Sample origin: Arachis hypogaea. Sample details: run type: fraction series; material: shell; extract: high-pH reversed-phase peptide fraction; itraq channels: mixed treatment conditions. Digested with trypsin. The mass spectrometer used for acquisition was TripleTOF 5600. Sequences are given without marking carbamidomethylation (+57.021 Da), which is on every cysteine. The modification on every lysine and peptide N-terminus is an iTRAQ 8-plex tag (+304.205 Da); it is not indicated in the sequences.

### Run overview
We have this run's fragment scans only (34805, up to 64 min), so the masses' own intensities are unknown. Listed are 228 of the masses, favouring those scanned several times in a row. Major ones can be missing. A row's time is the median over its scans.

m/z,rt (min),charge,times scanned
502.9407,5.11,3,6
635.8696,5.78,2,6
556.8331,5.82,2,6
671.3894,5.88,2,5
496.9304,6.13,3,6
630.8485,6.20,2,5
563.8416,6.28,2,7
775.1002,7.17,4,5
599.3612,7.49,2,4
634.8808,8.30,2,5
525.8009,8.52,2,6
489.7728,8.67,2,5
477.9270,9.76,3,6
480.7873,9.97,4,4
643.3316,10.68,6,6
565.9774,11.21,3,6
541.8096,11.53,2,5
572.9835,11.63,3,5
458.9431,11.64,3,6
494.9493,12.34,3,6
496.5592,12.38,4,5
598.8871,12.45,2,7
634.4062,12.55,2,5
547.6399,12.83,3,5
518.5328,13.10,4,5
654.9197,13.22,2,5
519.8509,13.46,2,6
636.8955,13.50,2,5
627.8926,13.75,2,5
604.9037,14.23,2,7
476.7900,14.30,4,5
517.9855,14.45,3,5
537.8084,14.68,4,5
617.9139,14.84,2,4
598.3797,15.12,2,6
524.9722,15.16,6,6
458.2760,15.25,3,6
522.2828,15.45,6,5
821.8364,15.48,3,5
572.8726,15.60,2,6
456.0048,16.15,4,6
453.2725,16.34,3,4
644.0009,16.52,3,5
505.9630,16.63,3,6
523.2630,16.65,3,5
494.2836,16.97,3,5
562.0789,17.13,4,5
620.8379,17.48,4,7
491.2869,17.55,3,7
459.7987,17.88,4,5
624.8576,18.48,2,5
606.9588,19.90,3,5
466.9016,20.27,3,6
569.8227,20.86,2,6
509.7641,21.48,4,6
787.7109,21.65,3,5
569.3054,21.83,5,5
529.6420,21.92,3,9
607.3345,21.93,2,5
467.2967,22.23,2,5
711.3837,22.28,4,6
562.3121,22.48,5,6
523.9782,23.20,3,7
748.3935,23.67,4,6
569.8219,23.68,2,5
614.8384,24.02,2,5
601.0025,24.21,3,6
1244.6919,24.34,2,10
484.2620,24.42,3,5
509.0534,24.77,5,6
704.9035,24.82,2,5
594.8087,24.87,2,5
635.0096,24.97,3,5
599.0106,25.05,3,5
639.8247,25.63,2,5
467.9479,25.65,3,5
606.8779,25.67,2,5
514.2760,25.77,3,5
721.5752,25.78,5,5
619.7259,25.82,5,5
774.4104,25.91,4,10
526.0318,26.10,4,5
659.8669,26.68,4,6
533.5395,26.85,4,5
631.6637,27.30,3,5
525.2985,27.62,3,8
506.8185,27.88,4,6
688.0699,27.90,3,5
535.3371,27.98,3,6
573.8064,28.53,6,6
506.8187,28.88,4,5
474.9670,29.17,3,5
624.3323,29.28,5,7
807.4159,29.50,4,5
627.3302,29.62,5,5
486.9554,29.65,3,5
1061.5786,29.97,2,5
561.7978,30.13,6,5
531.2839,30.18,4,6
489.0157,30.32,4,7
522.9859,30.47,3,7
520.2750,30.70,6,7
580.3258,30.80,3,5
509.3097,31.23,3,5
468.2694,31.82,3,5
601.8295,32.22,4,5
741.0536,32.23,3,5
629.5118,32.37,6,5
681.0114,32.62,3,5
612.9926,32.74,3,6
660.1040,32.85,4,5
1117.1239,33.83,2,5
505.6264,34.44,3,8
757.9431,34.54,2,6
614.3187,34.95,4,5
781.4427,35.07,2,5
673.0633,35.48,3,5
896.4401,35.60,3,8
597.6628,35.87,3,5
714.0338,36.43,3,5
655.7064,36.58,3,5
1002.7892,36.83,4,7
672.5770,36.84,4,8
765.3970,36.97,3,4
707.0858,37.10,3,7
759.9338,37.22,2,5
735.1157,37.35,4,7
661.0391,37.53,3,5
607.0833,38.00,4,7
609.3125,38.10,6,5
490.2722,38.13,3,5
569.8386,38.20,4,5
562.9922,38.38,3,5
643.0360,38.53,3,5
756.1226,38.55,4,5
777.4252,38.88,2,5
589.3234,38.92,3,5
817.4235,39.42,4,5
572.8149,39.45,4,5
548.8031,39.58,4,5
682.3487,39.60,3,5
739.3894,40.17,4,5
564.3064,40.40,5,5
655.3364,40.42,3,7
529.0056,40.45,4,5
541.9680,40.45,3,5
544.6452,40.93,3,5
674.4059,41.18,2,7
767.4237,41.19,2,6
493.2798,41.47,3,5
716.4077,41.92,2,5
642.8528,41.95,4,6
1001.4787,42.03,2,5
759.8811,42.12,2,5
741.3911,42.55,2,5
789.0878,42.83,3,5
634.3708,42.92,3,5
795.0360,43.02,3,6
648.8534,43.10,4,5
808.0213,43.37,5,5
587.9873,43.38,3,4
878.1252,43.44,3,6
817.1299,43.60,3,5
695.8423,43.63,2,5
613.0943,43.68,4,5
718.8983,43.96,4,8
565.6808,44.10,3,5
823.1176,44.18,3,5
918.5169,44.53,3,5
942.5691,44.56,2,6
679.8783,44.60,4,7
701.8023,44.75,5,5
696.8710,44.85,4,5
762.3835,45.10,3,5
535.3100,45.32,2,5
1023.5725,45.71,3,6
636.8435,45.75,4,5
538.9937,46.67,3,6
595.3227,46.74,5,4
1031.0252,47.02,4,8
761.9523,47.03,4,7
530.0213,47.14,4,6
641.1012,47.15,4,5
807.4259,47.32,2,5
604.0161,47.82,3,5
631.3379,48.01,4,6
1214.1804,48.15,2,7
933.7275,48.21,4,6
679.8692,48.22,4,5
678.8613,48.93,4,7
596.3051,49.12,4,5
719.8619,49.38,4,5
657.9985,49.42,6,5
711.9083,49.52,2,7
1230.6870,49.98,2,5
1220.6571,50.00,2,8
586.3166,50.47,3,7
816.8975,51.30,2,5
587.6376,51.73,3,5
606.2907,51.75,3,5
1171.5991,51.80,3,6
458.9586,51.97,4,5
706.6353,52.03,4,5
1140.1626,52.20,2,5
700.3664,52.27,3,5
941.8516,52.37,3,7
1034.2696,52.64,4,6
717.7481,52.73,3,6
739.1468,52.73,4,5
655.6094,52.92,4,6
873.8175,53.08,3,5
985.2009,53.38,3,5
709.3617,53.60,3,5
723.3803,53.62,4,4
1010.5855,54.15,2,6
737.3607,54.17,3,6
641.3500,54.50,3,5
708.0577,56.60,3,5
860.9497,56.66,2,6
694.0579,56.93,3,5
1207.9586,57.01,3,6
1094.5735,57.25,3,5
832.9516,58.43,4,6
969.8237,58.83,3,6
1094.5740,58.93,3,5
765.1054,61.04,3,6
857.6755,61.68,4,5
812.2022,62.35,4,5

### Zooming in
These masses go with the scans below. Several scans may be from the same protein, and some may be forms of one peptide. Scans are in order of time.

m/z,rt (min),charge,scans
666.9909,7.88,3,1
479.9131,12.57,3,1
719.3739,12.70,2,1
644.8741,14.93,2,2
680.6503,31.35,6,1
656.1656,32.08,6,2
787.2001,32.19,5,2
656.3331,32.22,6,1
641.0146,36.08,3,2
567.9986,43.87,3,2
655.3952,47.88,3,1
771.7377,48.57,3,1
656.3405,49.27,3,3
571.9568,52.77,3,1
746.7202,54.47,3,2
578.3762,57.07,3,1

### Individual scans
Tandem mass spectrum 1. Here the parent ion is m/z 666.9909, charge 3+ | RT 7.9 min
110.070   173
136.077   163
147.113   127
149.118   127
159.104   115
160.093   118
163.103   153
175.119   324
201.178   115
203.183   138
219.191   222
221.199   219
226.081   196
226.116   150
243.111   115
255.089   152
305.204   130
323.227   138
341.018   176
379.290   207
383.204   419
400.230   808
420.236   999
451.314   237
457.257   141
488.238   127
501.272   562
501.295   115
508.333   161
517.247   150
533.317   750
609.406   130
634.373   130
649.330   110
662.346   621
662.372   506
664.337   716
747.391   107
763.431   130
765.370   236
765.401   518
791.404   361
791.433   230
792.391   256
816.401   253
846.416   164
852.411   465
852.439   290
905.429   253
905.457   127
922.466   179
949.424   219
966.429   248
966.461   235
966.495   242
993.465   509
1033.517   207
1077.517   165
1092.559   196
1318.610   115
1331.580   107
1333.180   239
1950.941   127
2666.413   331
Peak annotations:
175.119 y1 +R
400.230 y3 +PQ
501.272 y4 +T
664.337 y5 +Y
765.401 y6 +T
383.204 y6^2+
852.411 y7 +S
966.461 y8 +N
420.236 b1 +D
533.317 b2 +L
662.372 b3 +E
791.404 b4 +E
905.457 b5 +N
1033.517 b6 +Q
747.391 y6-18
949.424 y8-17
1077.517 y9-17
1318.610 b9-17
634.373 a3
226.116 internal-PQ
136.077 Imm-Y
Ranking:
  DLEENQNSTYTPQR | secure, 99%
Source protein: Membrane insertase YidC/Oxa/ALB C-terminal domain-containing protein (Ahy_A10g050470, A0A445B9F4)

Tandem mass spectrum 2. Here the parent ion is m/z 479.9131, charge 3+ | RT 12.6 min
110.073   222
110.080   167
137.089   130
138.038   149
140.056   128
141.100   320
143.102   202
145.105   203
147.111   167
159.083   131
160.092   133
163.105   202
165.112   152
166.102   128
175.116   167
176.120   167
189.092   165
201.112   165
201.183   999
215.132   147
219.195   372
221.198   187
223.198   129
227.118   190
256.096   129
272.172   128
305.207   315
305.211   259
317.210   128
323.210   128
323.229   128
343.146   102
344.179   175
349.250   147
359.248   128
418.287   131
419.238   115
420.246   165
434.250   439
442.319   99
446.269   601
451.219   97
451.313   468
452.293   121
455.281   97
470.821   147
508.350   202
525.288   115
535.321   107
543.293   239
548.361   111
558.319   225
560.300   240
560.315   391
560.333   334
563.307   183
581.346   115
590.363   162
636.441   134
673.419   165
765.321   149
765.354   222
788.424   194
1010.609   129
Peak annotations:
175.116 y1 +R
446.269 y4 +SAL
560.315 y5 +N
788.424 y7 +DL
434.250 b1 +E
563.307 b2 +E
765.354 b4 +SD
543.293 y5-17
305.211 cleaved tag
Ranking:
  EESDLNSALR | secure, 99%
Source protein: Enoyl reductase (ER) domain-containing protein (Ahy_A04g017086, A0A445D9V6)

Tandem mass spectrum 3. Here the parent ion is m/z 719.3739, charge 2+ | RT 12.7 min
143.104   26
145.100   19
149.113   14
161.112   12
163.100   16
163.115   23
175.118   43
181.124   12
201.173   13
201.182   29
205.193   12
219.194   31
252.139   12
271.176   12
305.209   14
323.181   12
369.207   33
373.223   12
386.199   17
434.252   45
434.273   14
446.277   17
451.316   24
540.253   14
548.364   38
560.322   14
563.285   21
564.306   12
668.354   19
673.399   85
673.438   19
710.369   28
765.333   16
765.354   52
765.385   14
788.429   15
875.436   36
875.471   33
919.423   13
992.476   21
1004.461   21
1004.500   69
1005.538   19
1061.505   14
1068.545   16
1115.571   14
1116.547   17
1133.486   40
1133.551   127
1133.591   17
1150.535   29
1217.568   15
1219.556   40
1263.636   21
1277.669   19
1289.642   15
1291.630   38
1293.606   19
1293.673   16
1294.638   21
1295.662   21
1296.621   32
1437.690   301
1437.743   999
The same neutral mass as scan 2, at another charge and at about the same time. Recurring here: that scan's b1, b4, y1, y4, y5 and y7.
Peak annotations:
175.118 y1 +R
446.277 y4 +SAL
560.322 y5 +N
673.399 y6 +L
788.429 y7 +D
875.471 y8 +S
1004.500 y9 +E
434.252 b1 +E
765.354 b4 +ESD
992.476 b6 +LN
1150.535 b8 +SA
1263.636 b9 +L
271.176 y2-17
386.199 y7-17^2+
1061.505 b7-18
710.369 prec-18^2+
1437.743 prec
Ranking:
  EESDLNSALR | secure, 99%
Source protein: Enoyl reductase (ER) domain-containing protein (Ahy_A04g017086, A0A445D9V6)

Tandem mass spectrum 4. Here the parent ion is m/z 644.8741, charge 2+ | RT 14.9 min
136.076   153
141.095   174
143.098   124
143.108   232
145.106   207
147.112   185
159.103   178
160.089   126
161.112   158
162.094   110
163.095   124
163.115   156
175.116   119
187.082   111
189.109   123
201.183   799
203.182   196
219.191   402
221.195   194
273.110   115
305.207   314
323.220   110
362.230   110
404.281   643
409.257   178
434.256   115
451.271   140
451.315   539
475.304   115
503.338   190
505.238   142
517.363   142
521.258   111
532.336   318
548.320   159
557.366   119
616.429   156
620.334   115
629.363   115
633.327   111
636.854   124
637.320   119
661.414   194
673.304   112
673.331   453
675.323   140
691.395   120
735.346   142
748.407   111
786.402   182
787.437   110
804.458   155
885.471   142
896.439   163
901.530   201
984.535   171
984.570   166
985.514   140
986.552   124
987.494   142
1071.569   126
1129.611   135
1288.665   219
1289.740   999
Peak annotations:
175.116 y1 +R
673.331 y5
786.402 y6 +L
885.471 y7 +V
404.281 b1 +V
503.338 b2 +V
616.429 b3 +L
305.207 cleaved tag
Ranking:
  VVLHHSHR | uncertain, 40%
Source protein: FAR1 domain-containing protein (Ahy_A09g043222, A0A445BHT8), if the peptide is right

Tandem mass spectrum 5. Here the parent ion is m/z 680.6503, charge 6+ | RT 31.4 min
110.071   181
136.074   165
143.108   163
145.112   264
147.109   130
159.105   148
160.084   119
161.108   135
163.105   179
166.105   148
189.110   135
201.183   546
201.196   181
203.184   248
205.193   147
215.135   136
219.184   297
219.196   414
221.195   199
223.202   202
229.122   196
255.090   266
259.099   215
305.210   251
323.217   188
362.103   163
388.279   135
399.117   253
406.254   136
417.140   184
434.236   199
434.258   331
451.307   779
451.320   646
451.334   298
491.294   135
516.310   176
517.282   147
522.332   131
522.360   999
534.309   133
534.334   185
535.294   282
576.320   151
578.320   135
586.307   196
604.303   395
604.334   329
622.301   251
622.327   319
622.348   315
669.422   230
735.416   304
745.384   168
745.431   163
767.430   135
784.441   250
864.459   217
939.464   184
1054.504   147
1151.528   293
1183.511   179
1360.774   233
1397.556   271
Peak annotations:
451.320 y1 +K
522.360 y2 +A
669.422 y3 +F
784.441 y4 +D
434.258 b1 +E
535.294 b2 +T
622.327 b3 +S
735.416 b4 +I
864.459 b5 +E
1151.528 b8 +GDD
767.430 y4-17
604.334 b3-18
406.254 a1
362.103 internal-DDM
136.074 Imm-Y
305.210 cleaved tag
Ranking:
  ETSIEGDDMDLVEGNYKDDNDDTDDFAK | probable, 90%
Source protein: RRM domain-containing protein (Ahy_B01g056654, A0A445AZD2)

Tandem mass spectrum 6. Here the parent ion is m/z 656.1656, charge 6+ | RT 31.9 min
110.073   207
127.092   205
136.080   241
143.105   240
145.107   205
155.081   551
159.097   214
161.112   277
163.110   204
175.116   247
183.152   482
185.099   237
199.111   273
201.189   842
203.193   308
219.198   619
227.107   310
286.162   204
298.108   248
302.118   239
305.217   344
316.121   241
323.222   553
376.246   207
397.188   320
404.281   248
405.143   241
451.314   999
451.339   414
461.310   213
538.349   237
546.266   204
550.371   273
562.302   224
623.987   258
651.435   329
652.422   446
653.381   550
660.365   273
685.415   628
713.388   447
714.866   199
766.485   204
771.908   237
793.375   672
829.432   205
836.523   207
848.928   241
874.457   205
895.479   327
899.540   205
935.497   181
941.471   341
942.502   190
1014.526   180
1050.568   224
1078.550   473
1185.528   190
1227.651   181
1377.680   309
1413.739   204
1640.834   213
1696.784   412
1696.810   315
Peak annotations:
451.314 y1 +K
685.415 y3 +SF
771.908 y10^2+
623.987 y13^3+ +PET
404.281 b1 +V
461.310 b2 +G
713.388 b4 +HD
1078.550 b7 +IDH
1696.810 b13
848.928 b13^2+
1050.568 a7
110.073 Imm-H
Ranking:
  VGHDIDHFTSPEGIPGVPETNFNNRPN[+0.9840]SFK | uncertain, 40%
  VGHDIDHFTSPEGIPGVPETNFNN[+0.9840]RPNSFK | outside chance, 15%
  VGHDIDHFTSPEGIPGVPETNFNNRPNSFK picked at isotope +1 | outside chance, 15%
  VGHDIDHFTSPEGIPGVPETN[+0.9840]FNNRPNSFK | outside chance, 10%
Source protein: 1,4-alpha-glucan-branching enzyme 1, chloroplastic/amyloplastic (Ahy_A08g037742, A0A445BRM6), if the peptide is right

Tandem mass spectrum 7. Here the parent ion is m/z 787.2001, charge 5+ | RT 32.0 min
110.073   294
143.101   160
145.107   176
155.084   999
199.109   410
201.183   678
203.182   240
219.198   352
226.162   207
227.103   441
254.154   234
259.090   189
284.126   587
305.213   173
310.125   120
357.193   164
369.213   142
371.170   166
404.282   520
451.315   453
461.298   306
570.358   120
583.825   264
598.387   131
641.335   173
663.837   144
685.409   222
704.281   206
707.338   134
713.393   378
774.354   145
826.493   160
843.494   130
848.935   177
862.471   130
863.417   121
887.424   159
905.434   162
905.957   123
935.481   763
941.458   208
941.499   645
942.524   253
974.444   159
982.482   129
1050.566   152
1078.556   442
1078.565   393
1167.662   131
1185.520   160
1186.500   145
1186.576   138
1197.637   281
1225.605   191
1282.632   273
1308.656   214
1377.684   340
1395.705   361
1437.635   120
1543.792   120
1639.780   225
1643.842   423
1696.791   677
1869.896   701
Peak annotations:
451.315 y1 +K
226.162 y1^2+
598.387 y2 +F
685.409 y3 +S
583.825 y7^2+
641.335 y8^2+ +N[+0.9840]
1643.842 y11 +TNF
1869.896 y13 +PE
935.481 y13^2+
404.282 b1 +V
461.298 b2 +G
713.393 b4 +HD
357.193 b4^2+
941.499 b6 +ID
1078.556 b7 +H
1225.605 b8 +F
663.837 b9^2+ +T
707.338 b10^2+ +S
1639.780 b12 +PE
1696.791 b13 +G
905.434 b14^2+ +I
982.482 b16^2+ +PG
1308.656 b9-18
1395.705 b10-18
1186.576 b20-18^2+
570.358 a3
704.281 internal-PETNFN[+0.9840]
110.073 Imm-H
305.213 cleaved tag
Ranking:
  VGHDIDHFTSPEGIPGVPETNFN[+0.9840]NRPNSFK | outside chance, 35%
  VGHDIDHFTSPEGIPGVPETNFNN[+0.9840]RPNSFK | outside chance, 20%
  VGHDIDHFTSPEGIPGVPETNFNNRPN[+0.9840]SFK | outside chance, 15%
  VGHDIDHFTSPEGIPGVPETN[+0.9840]FNNRPNSFK | outside chance, 10%
Source protein: 1,4-alpha-glucan-branching enzyme 1, chloroplastic/amyloplastic (Ahy_A08g037742, A0A445BRM6)

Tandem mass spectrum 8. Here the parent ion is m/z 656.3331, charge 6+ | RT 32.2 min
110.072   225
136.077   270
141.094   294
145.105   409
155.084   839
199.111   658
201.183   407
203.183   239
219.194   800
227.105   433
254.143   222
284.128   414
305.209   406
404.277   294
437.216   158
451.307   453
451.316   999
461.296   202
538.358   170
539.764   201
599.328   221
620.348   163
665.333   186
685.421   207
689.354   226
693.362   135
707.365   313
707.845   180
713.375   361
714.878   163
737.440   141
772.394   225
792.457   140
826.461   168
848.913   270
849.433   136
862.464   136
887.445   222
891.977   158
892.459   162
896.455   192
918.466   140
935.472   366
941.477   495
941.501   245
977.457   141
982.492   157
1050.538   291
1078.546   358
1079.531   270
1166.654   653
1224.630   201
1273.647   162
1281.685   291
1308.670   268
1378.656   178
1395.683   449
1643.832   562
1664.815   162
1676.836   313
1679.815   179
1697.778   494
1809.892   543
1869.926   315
Peak annotations:
451.316 y1 +K
685.421 y3 +SF
1166.654 y7
1281.685 y8 +N[+0.9840]
714.878 y9^2+ +F
1643.832 y11 +TN
1869.926 y13 +PE
935.472 y13^2+
404.277 b1 +V
461.296 b2 +G
713.375 b4 +HD
826.461 b5 +I
941.501 b6 +D
1078.546 b7 +H
707.365 b10^2+ +FTS
848.913 b13^2+ +PEG
1809.892 b14 +I
982.492 b16^2+ +PG
1308.670 b9-18
1395.683 b10-18
896.455 b14-18^2+
110.072 Imm-H
305.209 cleaved tag
Ranking:
  VGHDIDHFTSPEGIPGVPETNFN[+0.9840]NRPNSFK picked at isotope +1 | probable, 85%
Source protein: 1,4-alpha-glucan-branching enzyme 1, chloroplastic/amyloplastic (Ahy_A08g037742, A0A445BRM6)

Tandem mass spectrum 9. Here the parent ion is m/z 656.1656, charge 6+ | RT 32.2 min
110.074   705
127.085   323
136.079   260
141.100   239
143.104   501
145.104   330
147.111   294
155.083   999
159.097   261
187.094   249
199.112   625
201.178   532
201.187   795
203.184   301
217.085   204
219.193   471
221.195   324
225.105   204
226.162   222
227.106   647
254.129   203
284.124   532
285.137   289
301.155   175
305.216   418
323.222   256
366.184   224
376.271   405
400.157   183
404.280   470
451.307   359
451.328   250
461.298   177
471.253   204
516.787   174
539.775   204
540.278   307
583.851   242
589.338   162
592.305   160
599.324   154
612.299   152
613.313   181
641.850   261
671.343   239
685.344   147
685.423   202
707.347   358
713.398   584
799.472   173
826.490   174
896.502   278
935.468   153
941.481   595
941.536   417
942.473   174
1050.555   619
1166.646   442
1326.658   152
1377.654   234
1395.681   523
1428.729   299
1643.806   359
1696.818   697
Peak annotations:
451.307 y1 +K
226.162 y1^2+
685.423 y3 +SF
799.472 y4 +N
896.502 y5 +P
1166.646 y7 +NR
1428.729 y9 +FN[+0.9840]
1643.806 y11 +TN
935.468 y13^2+ +PE
404.280 b1 +V
461.298 b2 +G
713.398 b4 +HD
941.481 b6 +ID
471.253 b6^2+
539.775 b7^2+ +H
613.313 b8^2+ +F
1326.658 b9 +T
707.347 b10^2+ +S
1696.818 b13 +PEG
1395.681 b10-18
284.124 internal-PEG
400.157 internal-DHF
110.074 Imm-H
Ranking:
  VGHDIDHFTSPEGIPGVPETNFN[+0.9840]NRPNSFK | favoured, 80%
Source protein: 1,4-alpha-glucan-branching enzyme 1, chloroplastic/amyloplastic (Ahy_A08g037742, A0A445BRM6), if the peptide is right

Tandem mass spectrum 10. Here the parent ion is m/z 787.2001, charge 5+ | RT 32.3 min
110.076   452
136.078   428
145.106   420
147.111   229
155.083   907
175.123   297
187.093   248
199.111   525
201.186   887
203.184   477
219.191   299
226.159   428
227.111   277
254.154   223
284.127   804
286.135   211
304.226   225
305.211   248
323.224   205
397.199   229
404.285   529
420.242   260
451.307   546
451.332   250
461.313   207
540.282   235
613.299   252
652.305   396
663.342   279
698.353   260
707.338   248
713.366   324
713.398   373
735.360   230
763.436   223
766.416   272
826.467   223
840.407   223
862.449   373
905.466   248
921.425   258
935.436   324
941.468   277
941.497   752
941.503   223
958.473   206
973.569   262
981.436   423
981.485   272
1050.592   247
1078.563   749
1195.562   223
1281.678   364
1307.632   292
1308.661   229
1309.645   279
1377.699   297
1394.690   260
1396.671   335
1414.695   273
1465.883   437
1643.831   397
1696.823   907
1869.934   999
Peak annotations:
226.159 y1^2+ +K
1281.678 y8
1643.831 y11 +TNF
1869.934 y13 +PE
404.285 b1 +V
713.398 b4 +GHD
826.467 b5 +I
941.497 b6 +D
1078.563 b7 +H
1696.823 b13
905.466 b14^2+ +I
1308.661 b9-18
698.353 b10-18^2+
305.211 cleaved tag
Ranking:
  VGHDIDHFTSPEGIPGVPETNFNN[+0.9840]RPNSFK | uncertain, 40%
  VGHDIDHFTSPEGIPGVPETNFNNRPN[+0.9840]SFK | outside chance, 20%
  VGHDIDHFTSPEGIPGVPETNFN[+0.9840]NRPNSFK | outside chance, 15%
  VGHDIDHFTSPEGIPGVPETN[+0.9840]FNNRPNSFK | outside chance, 5%
Source protein: 1,4-alpha-glucan-branching enzyme 1, chloroplastic/amyloplastic (Ahy_A08g037742, A0A445BRM6), if the peptide is right

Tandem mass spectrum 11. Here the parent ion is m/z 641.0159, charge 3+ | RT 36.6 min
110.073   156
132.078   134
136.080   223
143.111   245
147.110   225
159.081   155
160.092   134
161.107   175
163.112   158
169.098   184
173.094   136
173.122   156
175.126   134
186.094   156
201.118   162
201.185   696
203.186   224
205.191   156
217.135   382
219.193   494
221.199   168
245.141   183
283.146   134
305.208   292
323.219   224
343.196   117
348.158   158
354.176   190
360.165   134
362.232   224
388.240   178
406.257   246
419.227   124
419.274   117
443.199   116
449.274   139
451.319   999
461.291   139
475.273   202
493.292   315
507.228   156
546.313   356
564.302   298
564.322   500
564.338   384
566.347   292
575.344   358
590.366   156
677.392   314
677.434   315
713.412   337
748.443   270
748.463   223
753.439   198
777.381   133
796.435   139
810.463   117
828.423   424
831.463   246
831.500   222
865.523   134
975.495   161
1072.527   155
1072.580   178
Peak annotations:
451.319 y1 +K
566.347 y2 +D
713.412 y3 +F
975.495 y5 +FD
1072.580 y6 +P
406.257 b1 +T
493.292 b2 +S
564.322 b3 +A
748.443 b5 +LA
475.273 b2-18
546.313 b3-18
831.500 b6-18
343.196 internal-SALA
Ranking:
  TSALATPFDFDK | secure, 99%
Source protein: Uncharacterized protein (Ahy_A07g033568, A0A445C9V3)

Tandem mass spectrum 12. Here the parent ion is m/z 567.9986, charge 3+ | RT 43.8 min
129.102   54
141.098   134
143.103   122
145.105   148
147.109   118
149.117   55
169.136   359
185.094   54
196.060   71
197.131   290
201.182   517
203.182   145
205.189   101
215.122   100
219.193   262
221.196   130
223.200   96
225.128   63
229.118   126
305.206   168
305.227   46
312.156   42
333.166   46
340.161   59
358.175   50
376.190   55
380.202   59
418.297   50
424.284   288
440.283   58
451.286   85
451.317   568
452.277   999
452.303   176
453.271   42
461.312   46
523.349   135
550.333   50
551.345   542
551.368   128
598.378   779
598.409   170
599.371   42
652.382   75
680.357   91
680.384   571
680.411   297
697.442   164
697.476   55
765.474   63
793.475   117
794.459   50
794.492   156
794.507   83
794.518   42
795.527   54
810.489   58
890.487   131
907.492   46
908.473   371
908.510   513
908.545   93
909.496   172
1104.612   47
Peak annotations:
451.317 y1 +K
598.378 y2 +F
697.442 y3 +V
794.507 y4 +P
452.277 b1 +F
551.345 b2 +V
680.384 b3 +E
793.475 b4 +L
908.510 b5 +D
1104.612 b7 +PV
680.411 y3-17
890.487 b5-18
424.284 a1
523.349 a2
652.382 a3
765.474 a4
229.118 internal-VE
312.156 internal-DPV
Ranking:
  FVELDPVFK | secure, 99%
Source protein: Carboxypeptidase (Ahy_B04g070117, A0A444ZEZ9)

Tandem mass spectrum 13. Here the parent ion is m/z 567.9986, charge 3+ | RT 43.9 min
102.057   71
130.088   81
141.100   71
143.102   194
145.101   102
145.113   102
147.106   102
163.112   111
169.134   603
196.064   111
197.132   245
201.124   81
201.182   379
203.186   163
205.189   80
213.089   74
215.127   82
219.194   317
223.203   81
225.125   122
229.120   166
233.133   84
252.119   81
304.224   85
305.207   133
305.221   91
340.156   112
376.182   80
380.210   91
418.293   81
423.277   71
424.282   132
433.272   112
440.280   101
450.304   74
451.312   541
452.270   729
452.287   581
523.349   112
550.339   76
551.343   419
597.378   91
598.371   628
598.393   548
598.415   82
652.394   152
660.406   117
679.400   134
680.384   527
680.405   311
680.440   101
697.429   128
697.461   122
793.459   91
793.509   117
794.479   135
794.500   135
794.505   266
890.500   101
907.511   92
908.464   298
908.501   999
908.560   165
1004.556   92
Same precursor as scan 12 and at about the same time. Recurring here: scan 12's b1, b2, b3, b5, y1, y2 and y4.
Peak annotations:
451.312 y1 +K
598.393 y2 +F
697.461 y3 +V
794.505 y4 +P
452.287 b1 +F
551.343 b2 +V
680.384 b3 +E
908.501 b5 +LD
680.440 y3-17
890.500 b5-18
424.282 a1
523.349 a2
652.394 a3
Ranking:
  FVELDPVFK | secure, 99%
Source protein: Carboxypeptidase (Ahy_B04g070117, A0A444ZEZ9)

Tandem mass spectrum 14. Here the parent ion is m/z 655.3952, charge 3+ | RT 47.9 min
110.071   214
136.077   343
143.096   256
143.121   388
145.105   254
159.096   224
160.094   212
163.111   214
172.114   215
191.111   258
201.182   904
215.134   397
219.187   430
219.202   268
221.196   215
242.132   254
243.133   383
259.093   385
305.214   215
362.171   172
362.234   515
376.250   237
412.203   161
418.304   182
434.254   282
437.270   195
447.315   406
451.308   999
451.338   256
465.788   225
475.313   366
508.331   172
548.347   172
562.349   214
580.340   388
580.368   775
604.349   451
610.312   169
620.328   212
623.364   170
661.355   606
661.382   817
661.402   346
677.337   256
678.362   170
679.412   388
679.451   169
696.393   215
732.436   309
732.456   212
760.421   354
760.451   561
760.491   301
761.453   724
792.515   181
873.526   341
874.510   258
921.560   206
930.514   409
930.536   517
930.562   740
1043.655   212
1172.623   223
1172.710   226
Peak annotations:
580.368 y2 +EK
792.515 y4 +LV
921.560 y5 +E
362.234 b1 +G
475.313 b2 +L
604.349 b3 +E
661.382 b4 +G
760.451 b5 +V
873.526 b6 +L
930.562 b7 +G
1043.655 b8 +I
562.349 y2-18
447.315 a2
732.456 a5
305.214 cleaved tag
Ranking:
  GLEGVLGIELVEK | secure, 99%
Source protein: Glycosyltransferase (Ahy_B05g077196, A0A444Z4G9)

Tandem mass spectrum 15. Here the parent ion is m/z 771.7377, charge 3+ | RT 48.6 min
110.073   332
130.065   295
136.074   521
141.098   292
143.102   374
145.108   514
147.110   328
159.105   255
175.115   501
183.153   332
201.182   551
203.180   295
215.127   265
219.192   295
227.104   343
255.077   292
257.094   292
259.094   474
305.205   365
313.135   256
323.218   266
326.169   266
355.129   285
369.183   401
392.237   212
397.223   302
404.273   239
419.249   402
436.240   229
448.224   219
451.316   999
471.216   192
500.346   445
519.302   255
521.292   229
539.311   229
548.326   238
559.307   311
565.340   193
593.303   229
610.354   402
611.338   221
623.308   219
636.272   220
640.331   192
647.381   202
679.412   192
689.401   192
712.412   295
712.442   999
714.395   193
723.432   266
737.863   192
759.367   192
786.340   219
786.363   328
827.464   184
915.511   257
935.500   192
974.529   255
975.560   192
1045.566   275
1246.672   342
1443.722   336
Peak annotations:
500.346 y4
712.442 y6 +PD
827.464 y7 +D
974.529 y8 +F
1045.566 y9 +A
419.249 b1 +N
623.308 b3 +M[+15.9949]G
786.363 b4 +Y
136.074 Imm-Y
Ranking:
  NM[+15.9949]GYPVDGLAFDPDLVIR picked at isotope +1 | probable, 90%
Source protein: 5'-nucleotidase domain-containing protein (Ahy_A01g000554, A0A445EKR7)

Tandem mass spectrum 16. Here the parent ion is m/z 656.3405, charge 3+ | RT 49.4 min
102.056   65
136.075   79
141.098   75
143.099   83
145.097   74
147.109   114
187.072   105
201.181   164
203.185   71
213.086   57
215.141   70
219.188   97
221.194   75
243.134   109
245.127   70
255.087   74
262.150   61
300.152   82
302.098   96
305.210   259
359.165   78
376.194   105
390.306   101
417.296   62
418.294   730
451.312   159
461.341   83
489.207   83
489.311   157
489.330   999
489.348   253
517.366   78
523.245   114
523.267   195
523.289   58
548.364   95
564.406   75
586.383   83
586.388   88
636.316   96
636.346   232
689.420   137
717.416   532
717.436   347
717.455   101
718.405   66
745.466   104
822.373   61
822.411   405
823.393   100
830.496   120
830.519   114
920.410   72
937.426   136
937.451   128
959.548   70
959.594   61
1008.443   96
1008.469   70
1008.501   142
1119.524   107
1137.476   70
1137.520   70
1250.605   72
Peak annotations:
262.150 y2 +SR
376.194 y3 +N
523.267 y4 +F
636.346 y5 +L
822.411 y7 +GE
937.426 y8 +D
1008.469 y9 +A
1137.520 y10 +E
1250.605 y11 +L
418.294 b1 +I
489.330 b2 +A
586.388 b3 +P
717.436 b4 +M
830.519 b5 +L
959.548 b6 +E
245.127 y2-17
359.165 y3-17
920.410 y8-17
1119.524 y10-18
390.306 a1
461.341 a2
187.072 internal-AD
215.141 internal-LE-28
243.134 internal-LE
300.152 internal-GEL
302.098 internal-DGE
102.056 Imm-E
305.210 cleaved tag
Ranking:
  IAPMLEADGELFNSR | secure, 99%
Source protein: 5'-nucleotidase domain-containing protein (Ahy_A01g000554, A0A445EKR7)

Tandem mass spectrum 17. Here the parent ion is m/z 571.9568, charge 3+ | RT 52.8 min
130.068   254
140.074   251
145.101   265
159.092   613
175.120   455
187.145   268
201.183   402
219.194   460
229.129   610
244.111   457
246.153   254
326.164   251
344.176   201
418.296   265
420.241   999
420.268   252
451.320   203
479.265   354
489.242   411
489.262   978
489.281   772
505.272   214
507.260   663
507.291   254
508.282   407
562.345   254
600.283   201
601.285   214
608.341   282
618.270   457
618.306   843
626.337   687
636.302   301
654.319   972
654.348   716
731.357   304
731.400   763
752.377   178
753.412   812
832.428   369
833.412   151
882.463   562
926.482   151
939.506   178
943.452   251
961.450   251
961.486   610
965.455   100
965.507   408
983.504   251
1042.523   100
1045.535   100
Peak annotations:
175.120 y1 +R
246.153 y2 +A
489.262 y4 +GW
618.306 y5 +E
832.428 y7 +TL
961.486 y8 +E
420.241 b1 +D
654.348 b3 +SF
753.412 b4 +V
882.463 b5 +E
983.504 b6 +T
229.129 y2-17
600.283 y5-18
943.452 y8-18
1042.523 y9-18
965.507 b6-18
626.337 a3
244.111 internal-GW
159.092 Imm-W
Ranking:
  DSFVETLEGWAR | secure, 99%
Source protein: Uncharacterized protein (Ahy_A07g033568, A0A445C9V3)

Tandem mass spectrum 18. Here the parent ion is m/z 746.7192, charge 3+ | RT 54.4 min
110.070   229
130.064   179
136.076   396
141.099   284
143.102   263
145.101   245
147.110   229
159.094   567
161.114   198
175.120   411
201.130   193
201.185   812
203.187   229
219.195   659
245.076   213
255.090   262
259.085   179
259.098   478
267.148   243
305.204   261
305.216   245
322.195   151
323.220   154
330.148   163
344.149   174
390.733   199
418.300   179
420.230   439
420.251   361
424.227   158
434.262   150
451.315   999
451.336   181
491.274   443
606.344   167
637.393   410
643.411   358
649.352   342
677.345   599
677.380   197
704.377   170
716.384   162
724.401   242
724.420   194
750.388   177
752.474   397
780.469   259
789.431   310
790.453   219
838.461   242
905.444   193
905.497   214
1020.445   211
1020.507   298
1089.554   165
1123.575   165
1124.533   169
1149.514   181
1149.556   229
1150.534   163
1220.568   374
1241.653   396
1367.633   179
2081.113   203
Peak annotations:
451.315 y1 +K
637.393 y2 +W
724.420 y3 +S
420.230 b1 +D
491.274 b2 +A
677.345 b3 +W
790.453 b4 +L
905.444 b5 +D
1020.507 b6 +D
1149.556 b7 +E
1220.568 b8 +A
1367.633 b9 +F
649.352 a3
159.094 Imm-W
Ranking:
  DAWLDDEAFFSWK | secure, 99%
Source protein: Uncharacterized protein (Ahy_A07g033568, A0A445C9V3)

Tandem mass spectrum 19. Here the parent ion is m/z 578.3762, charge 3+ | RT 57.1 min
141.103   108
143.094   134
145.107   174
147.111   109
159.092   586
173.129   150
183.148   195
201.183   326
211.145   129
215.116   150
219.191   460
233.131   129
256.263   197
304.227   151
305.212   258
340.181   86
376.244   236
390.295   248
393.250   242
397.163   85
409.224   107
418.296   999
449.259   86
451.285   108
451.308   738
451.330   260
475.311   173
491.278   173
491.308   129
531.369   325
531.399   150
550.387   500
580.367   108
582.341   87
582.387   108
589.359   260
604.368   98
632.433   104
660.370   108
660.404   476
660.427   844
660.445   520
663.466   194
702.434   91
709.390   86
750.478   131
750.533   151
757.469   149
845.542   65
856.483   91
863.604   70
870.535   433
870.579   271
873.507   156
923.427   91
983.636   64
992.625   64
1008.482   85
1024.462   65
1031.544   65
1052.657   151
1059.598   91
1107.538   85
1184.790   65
Peak annotations:
550.387 y2 +VK
663.466 y3 +L
418.296 b1 +L
660.427 b3 +IE
757.469 b4 +P
983.636 b6 +LL
1052.657 b7-18
390.295 a1
632.433 a3
305.212 cleaved tag
Ranking:
  LIEPLLSLVK | secure, 99%
Source protein: Uncharacterized protein (Ahy_A07g033568, A0A445C9V3)

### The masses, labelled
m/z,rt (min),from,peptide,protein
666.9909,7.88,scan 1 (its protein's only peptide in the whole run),DLEENQNSTYTPQR,Membrane insertase YidC/Oxa/ALB C-terminal domain-containing protein (A0A445B9F4) (rests on one peptide)
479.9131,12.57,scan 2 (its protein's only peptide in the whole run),EESDLNSALR,Enoyl reductase (ER) domain-containing protein (A0A445D9V6) (rests on one peptide)
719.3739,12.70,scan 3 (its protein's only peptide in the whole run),EESDLNSALR,Enoyl reductase (ER) domain-containing protein (A0A445D9V6) (rests on one peptide)
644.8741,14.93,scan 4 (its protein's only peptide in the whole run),VVLHHSHR (only a guess),"FAR1 domain-containing protein (A0A445BHT8), if the peptide is right (rests on one peptide)"
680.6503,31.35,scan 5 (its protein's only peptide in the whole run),ETSIEGDDMDLVEGNYKDDNDDTDDFAK,RRM domain-containing protein (A0A445AZD2) (rests on one peptide)
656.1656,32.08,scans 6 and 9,VGHDIDHFTSPEGIPGVPETNFN[+0.9840]NRPNSFK (uncertain),"1,4-alpha-glucan-branching enzyme 1, chloroplastic/amyloplastic (A0A445BRM6), if the peptide is right"
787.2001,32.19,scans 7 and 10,VGHDIDHFTSPEGIPGVPETNFNN[+0.9840]RPNSFK (only a guess),"1,4-alpha-glucan-branching enzyme 1, chloroplastic/amyloplastic (A0A445BRM6), if the peptide is right"
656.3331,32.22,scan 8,VGHDIDHFTSPEGIPGVPETNFN[+0.9840]NRPNSFK picked at isotope +1,"1,4-alpha-glucan-branching enzyme 1, chloroplastic/amyloplastic (A0A445BRM6)"
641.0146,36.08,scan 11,TSALATPFDFDK,Uncharacterized protein (A0A445C9V3)
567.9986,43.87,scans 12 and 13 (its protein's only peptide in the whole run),FVELDPVFK,Carboxypeptidase (A0A444ZEZ9) (rests on one peptide)
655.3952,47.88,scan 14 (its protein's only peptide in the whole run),GLEGVLGIELVEK,Glycosyltransferase (A0A444Z4G9) (rests on one peptide)
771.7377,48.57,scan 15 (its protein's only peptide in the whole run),NM[+15.9949]GYPVDGLAFDPDLVIR picked at isotope +1,5'-nucleotidase domain-containing protein (A0A445EKR7) (rests on one peptide)
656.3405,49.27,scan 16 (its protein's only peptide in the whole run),IAPMLEADGELFNSR,5'-nucleotidase domain-containing protein (A0A445EKR7) (rests on one peptide)
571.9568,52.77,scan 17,DSFVETLEGWAR,Uncharacterized protein (A0A445C9V3)
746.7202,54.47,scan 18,DAWLDDEAFFSWK,Uncharacterized protein (A0A445C9V3)
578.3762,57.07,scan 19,LIEPLLSLVK,Uncharacterized protein (A0A445C9V3)

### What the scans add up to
- Scans 11, 17, 18 and 19: 4 peptides of Uncharacterized protein (Ahy_A07g033568, A0A445C9V3). These scans cover residues 411-422, 886-895, 1880-1891 and 2188-2200 of its 2263 residues.
- Scans 15 and 16: 2 peptides of 5'-nucleotidase domain-containing protein (Ahy_A01g000554, A0A445EKR7). These scans cover residues 193-210 and 550-564 of its 627 residues.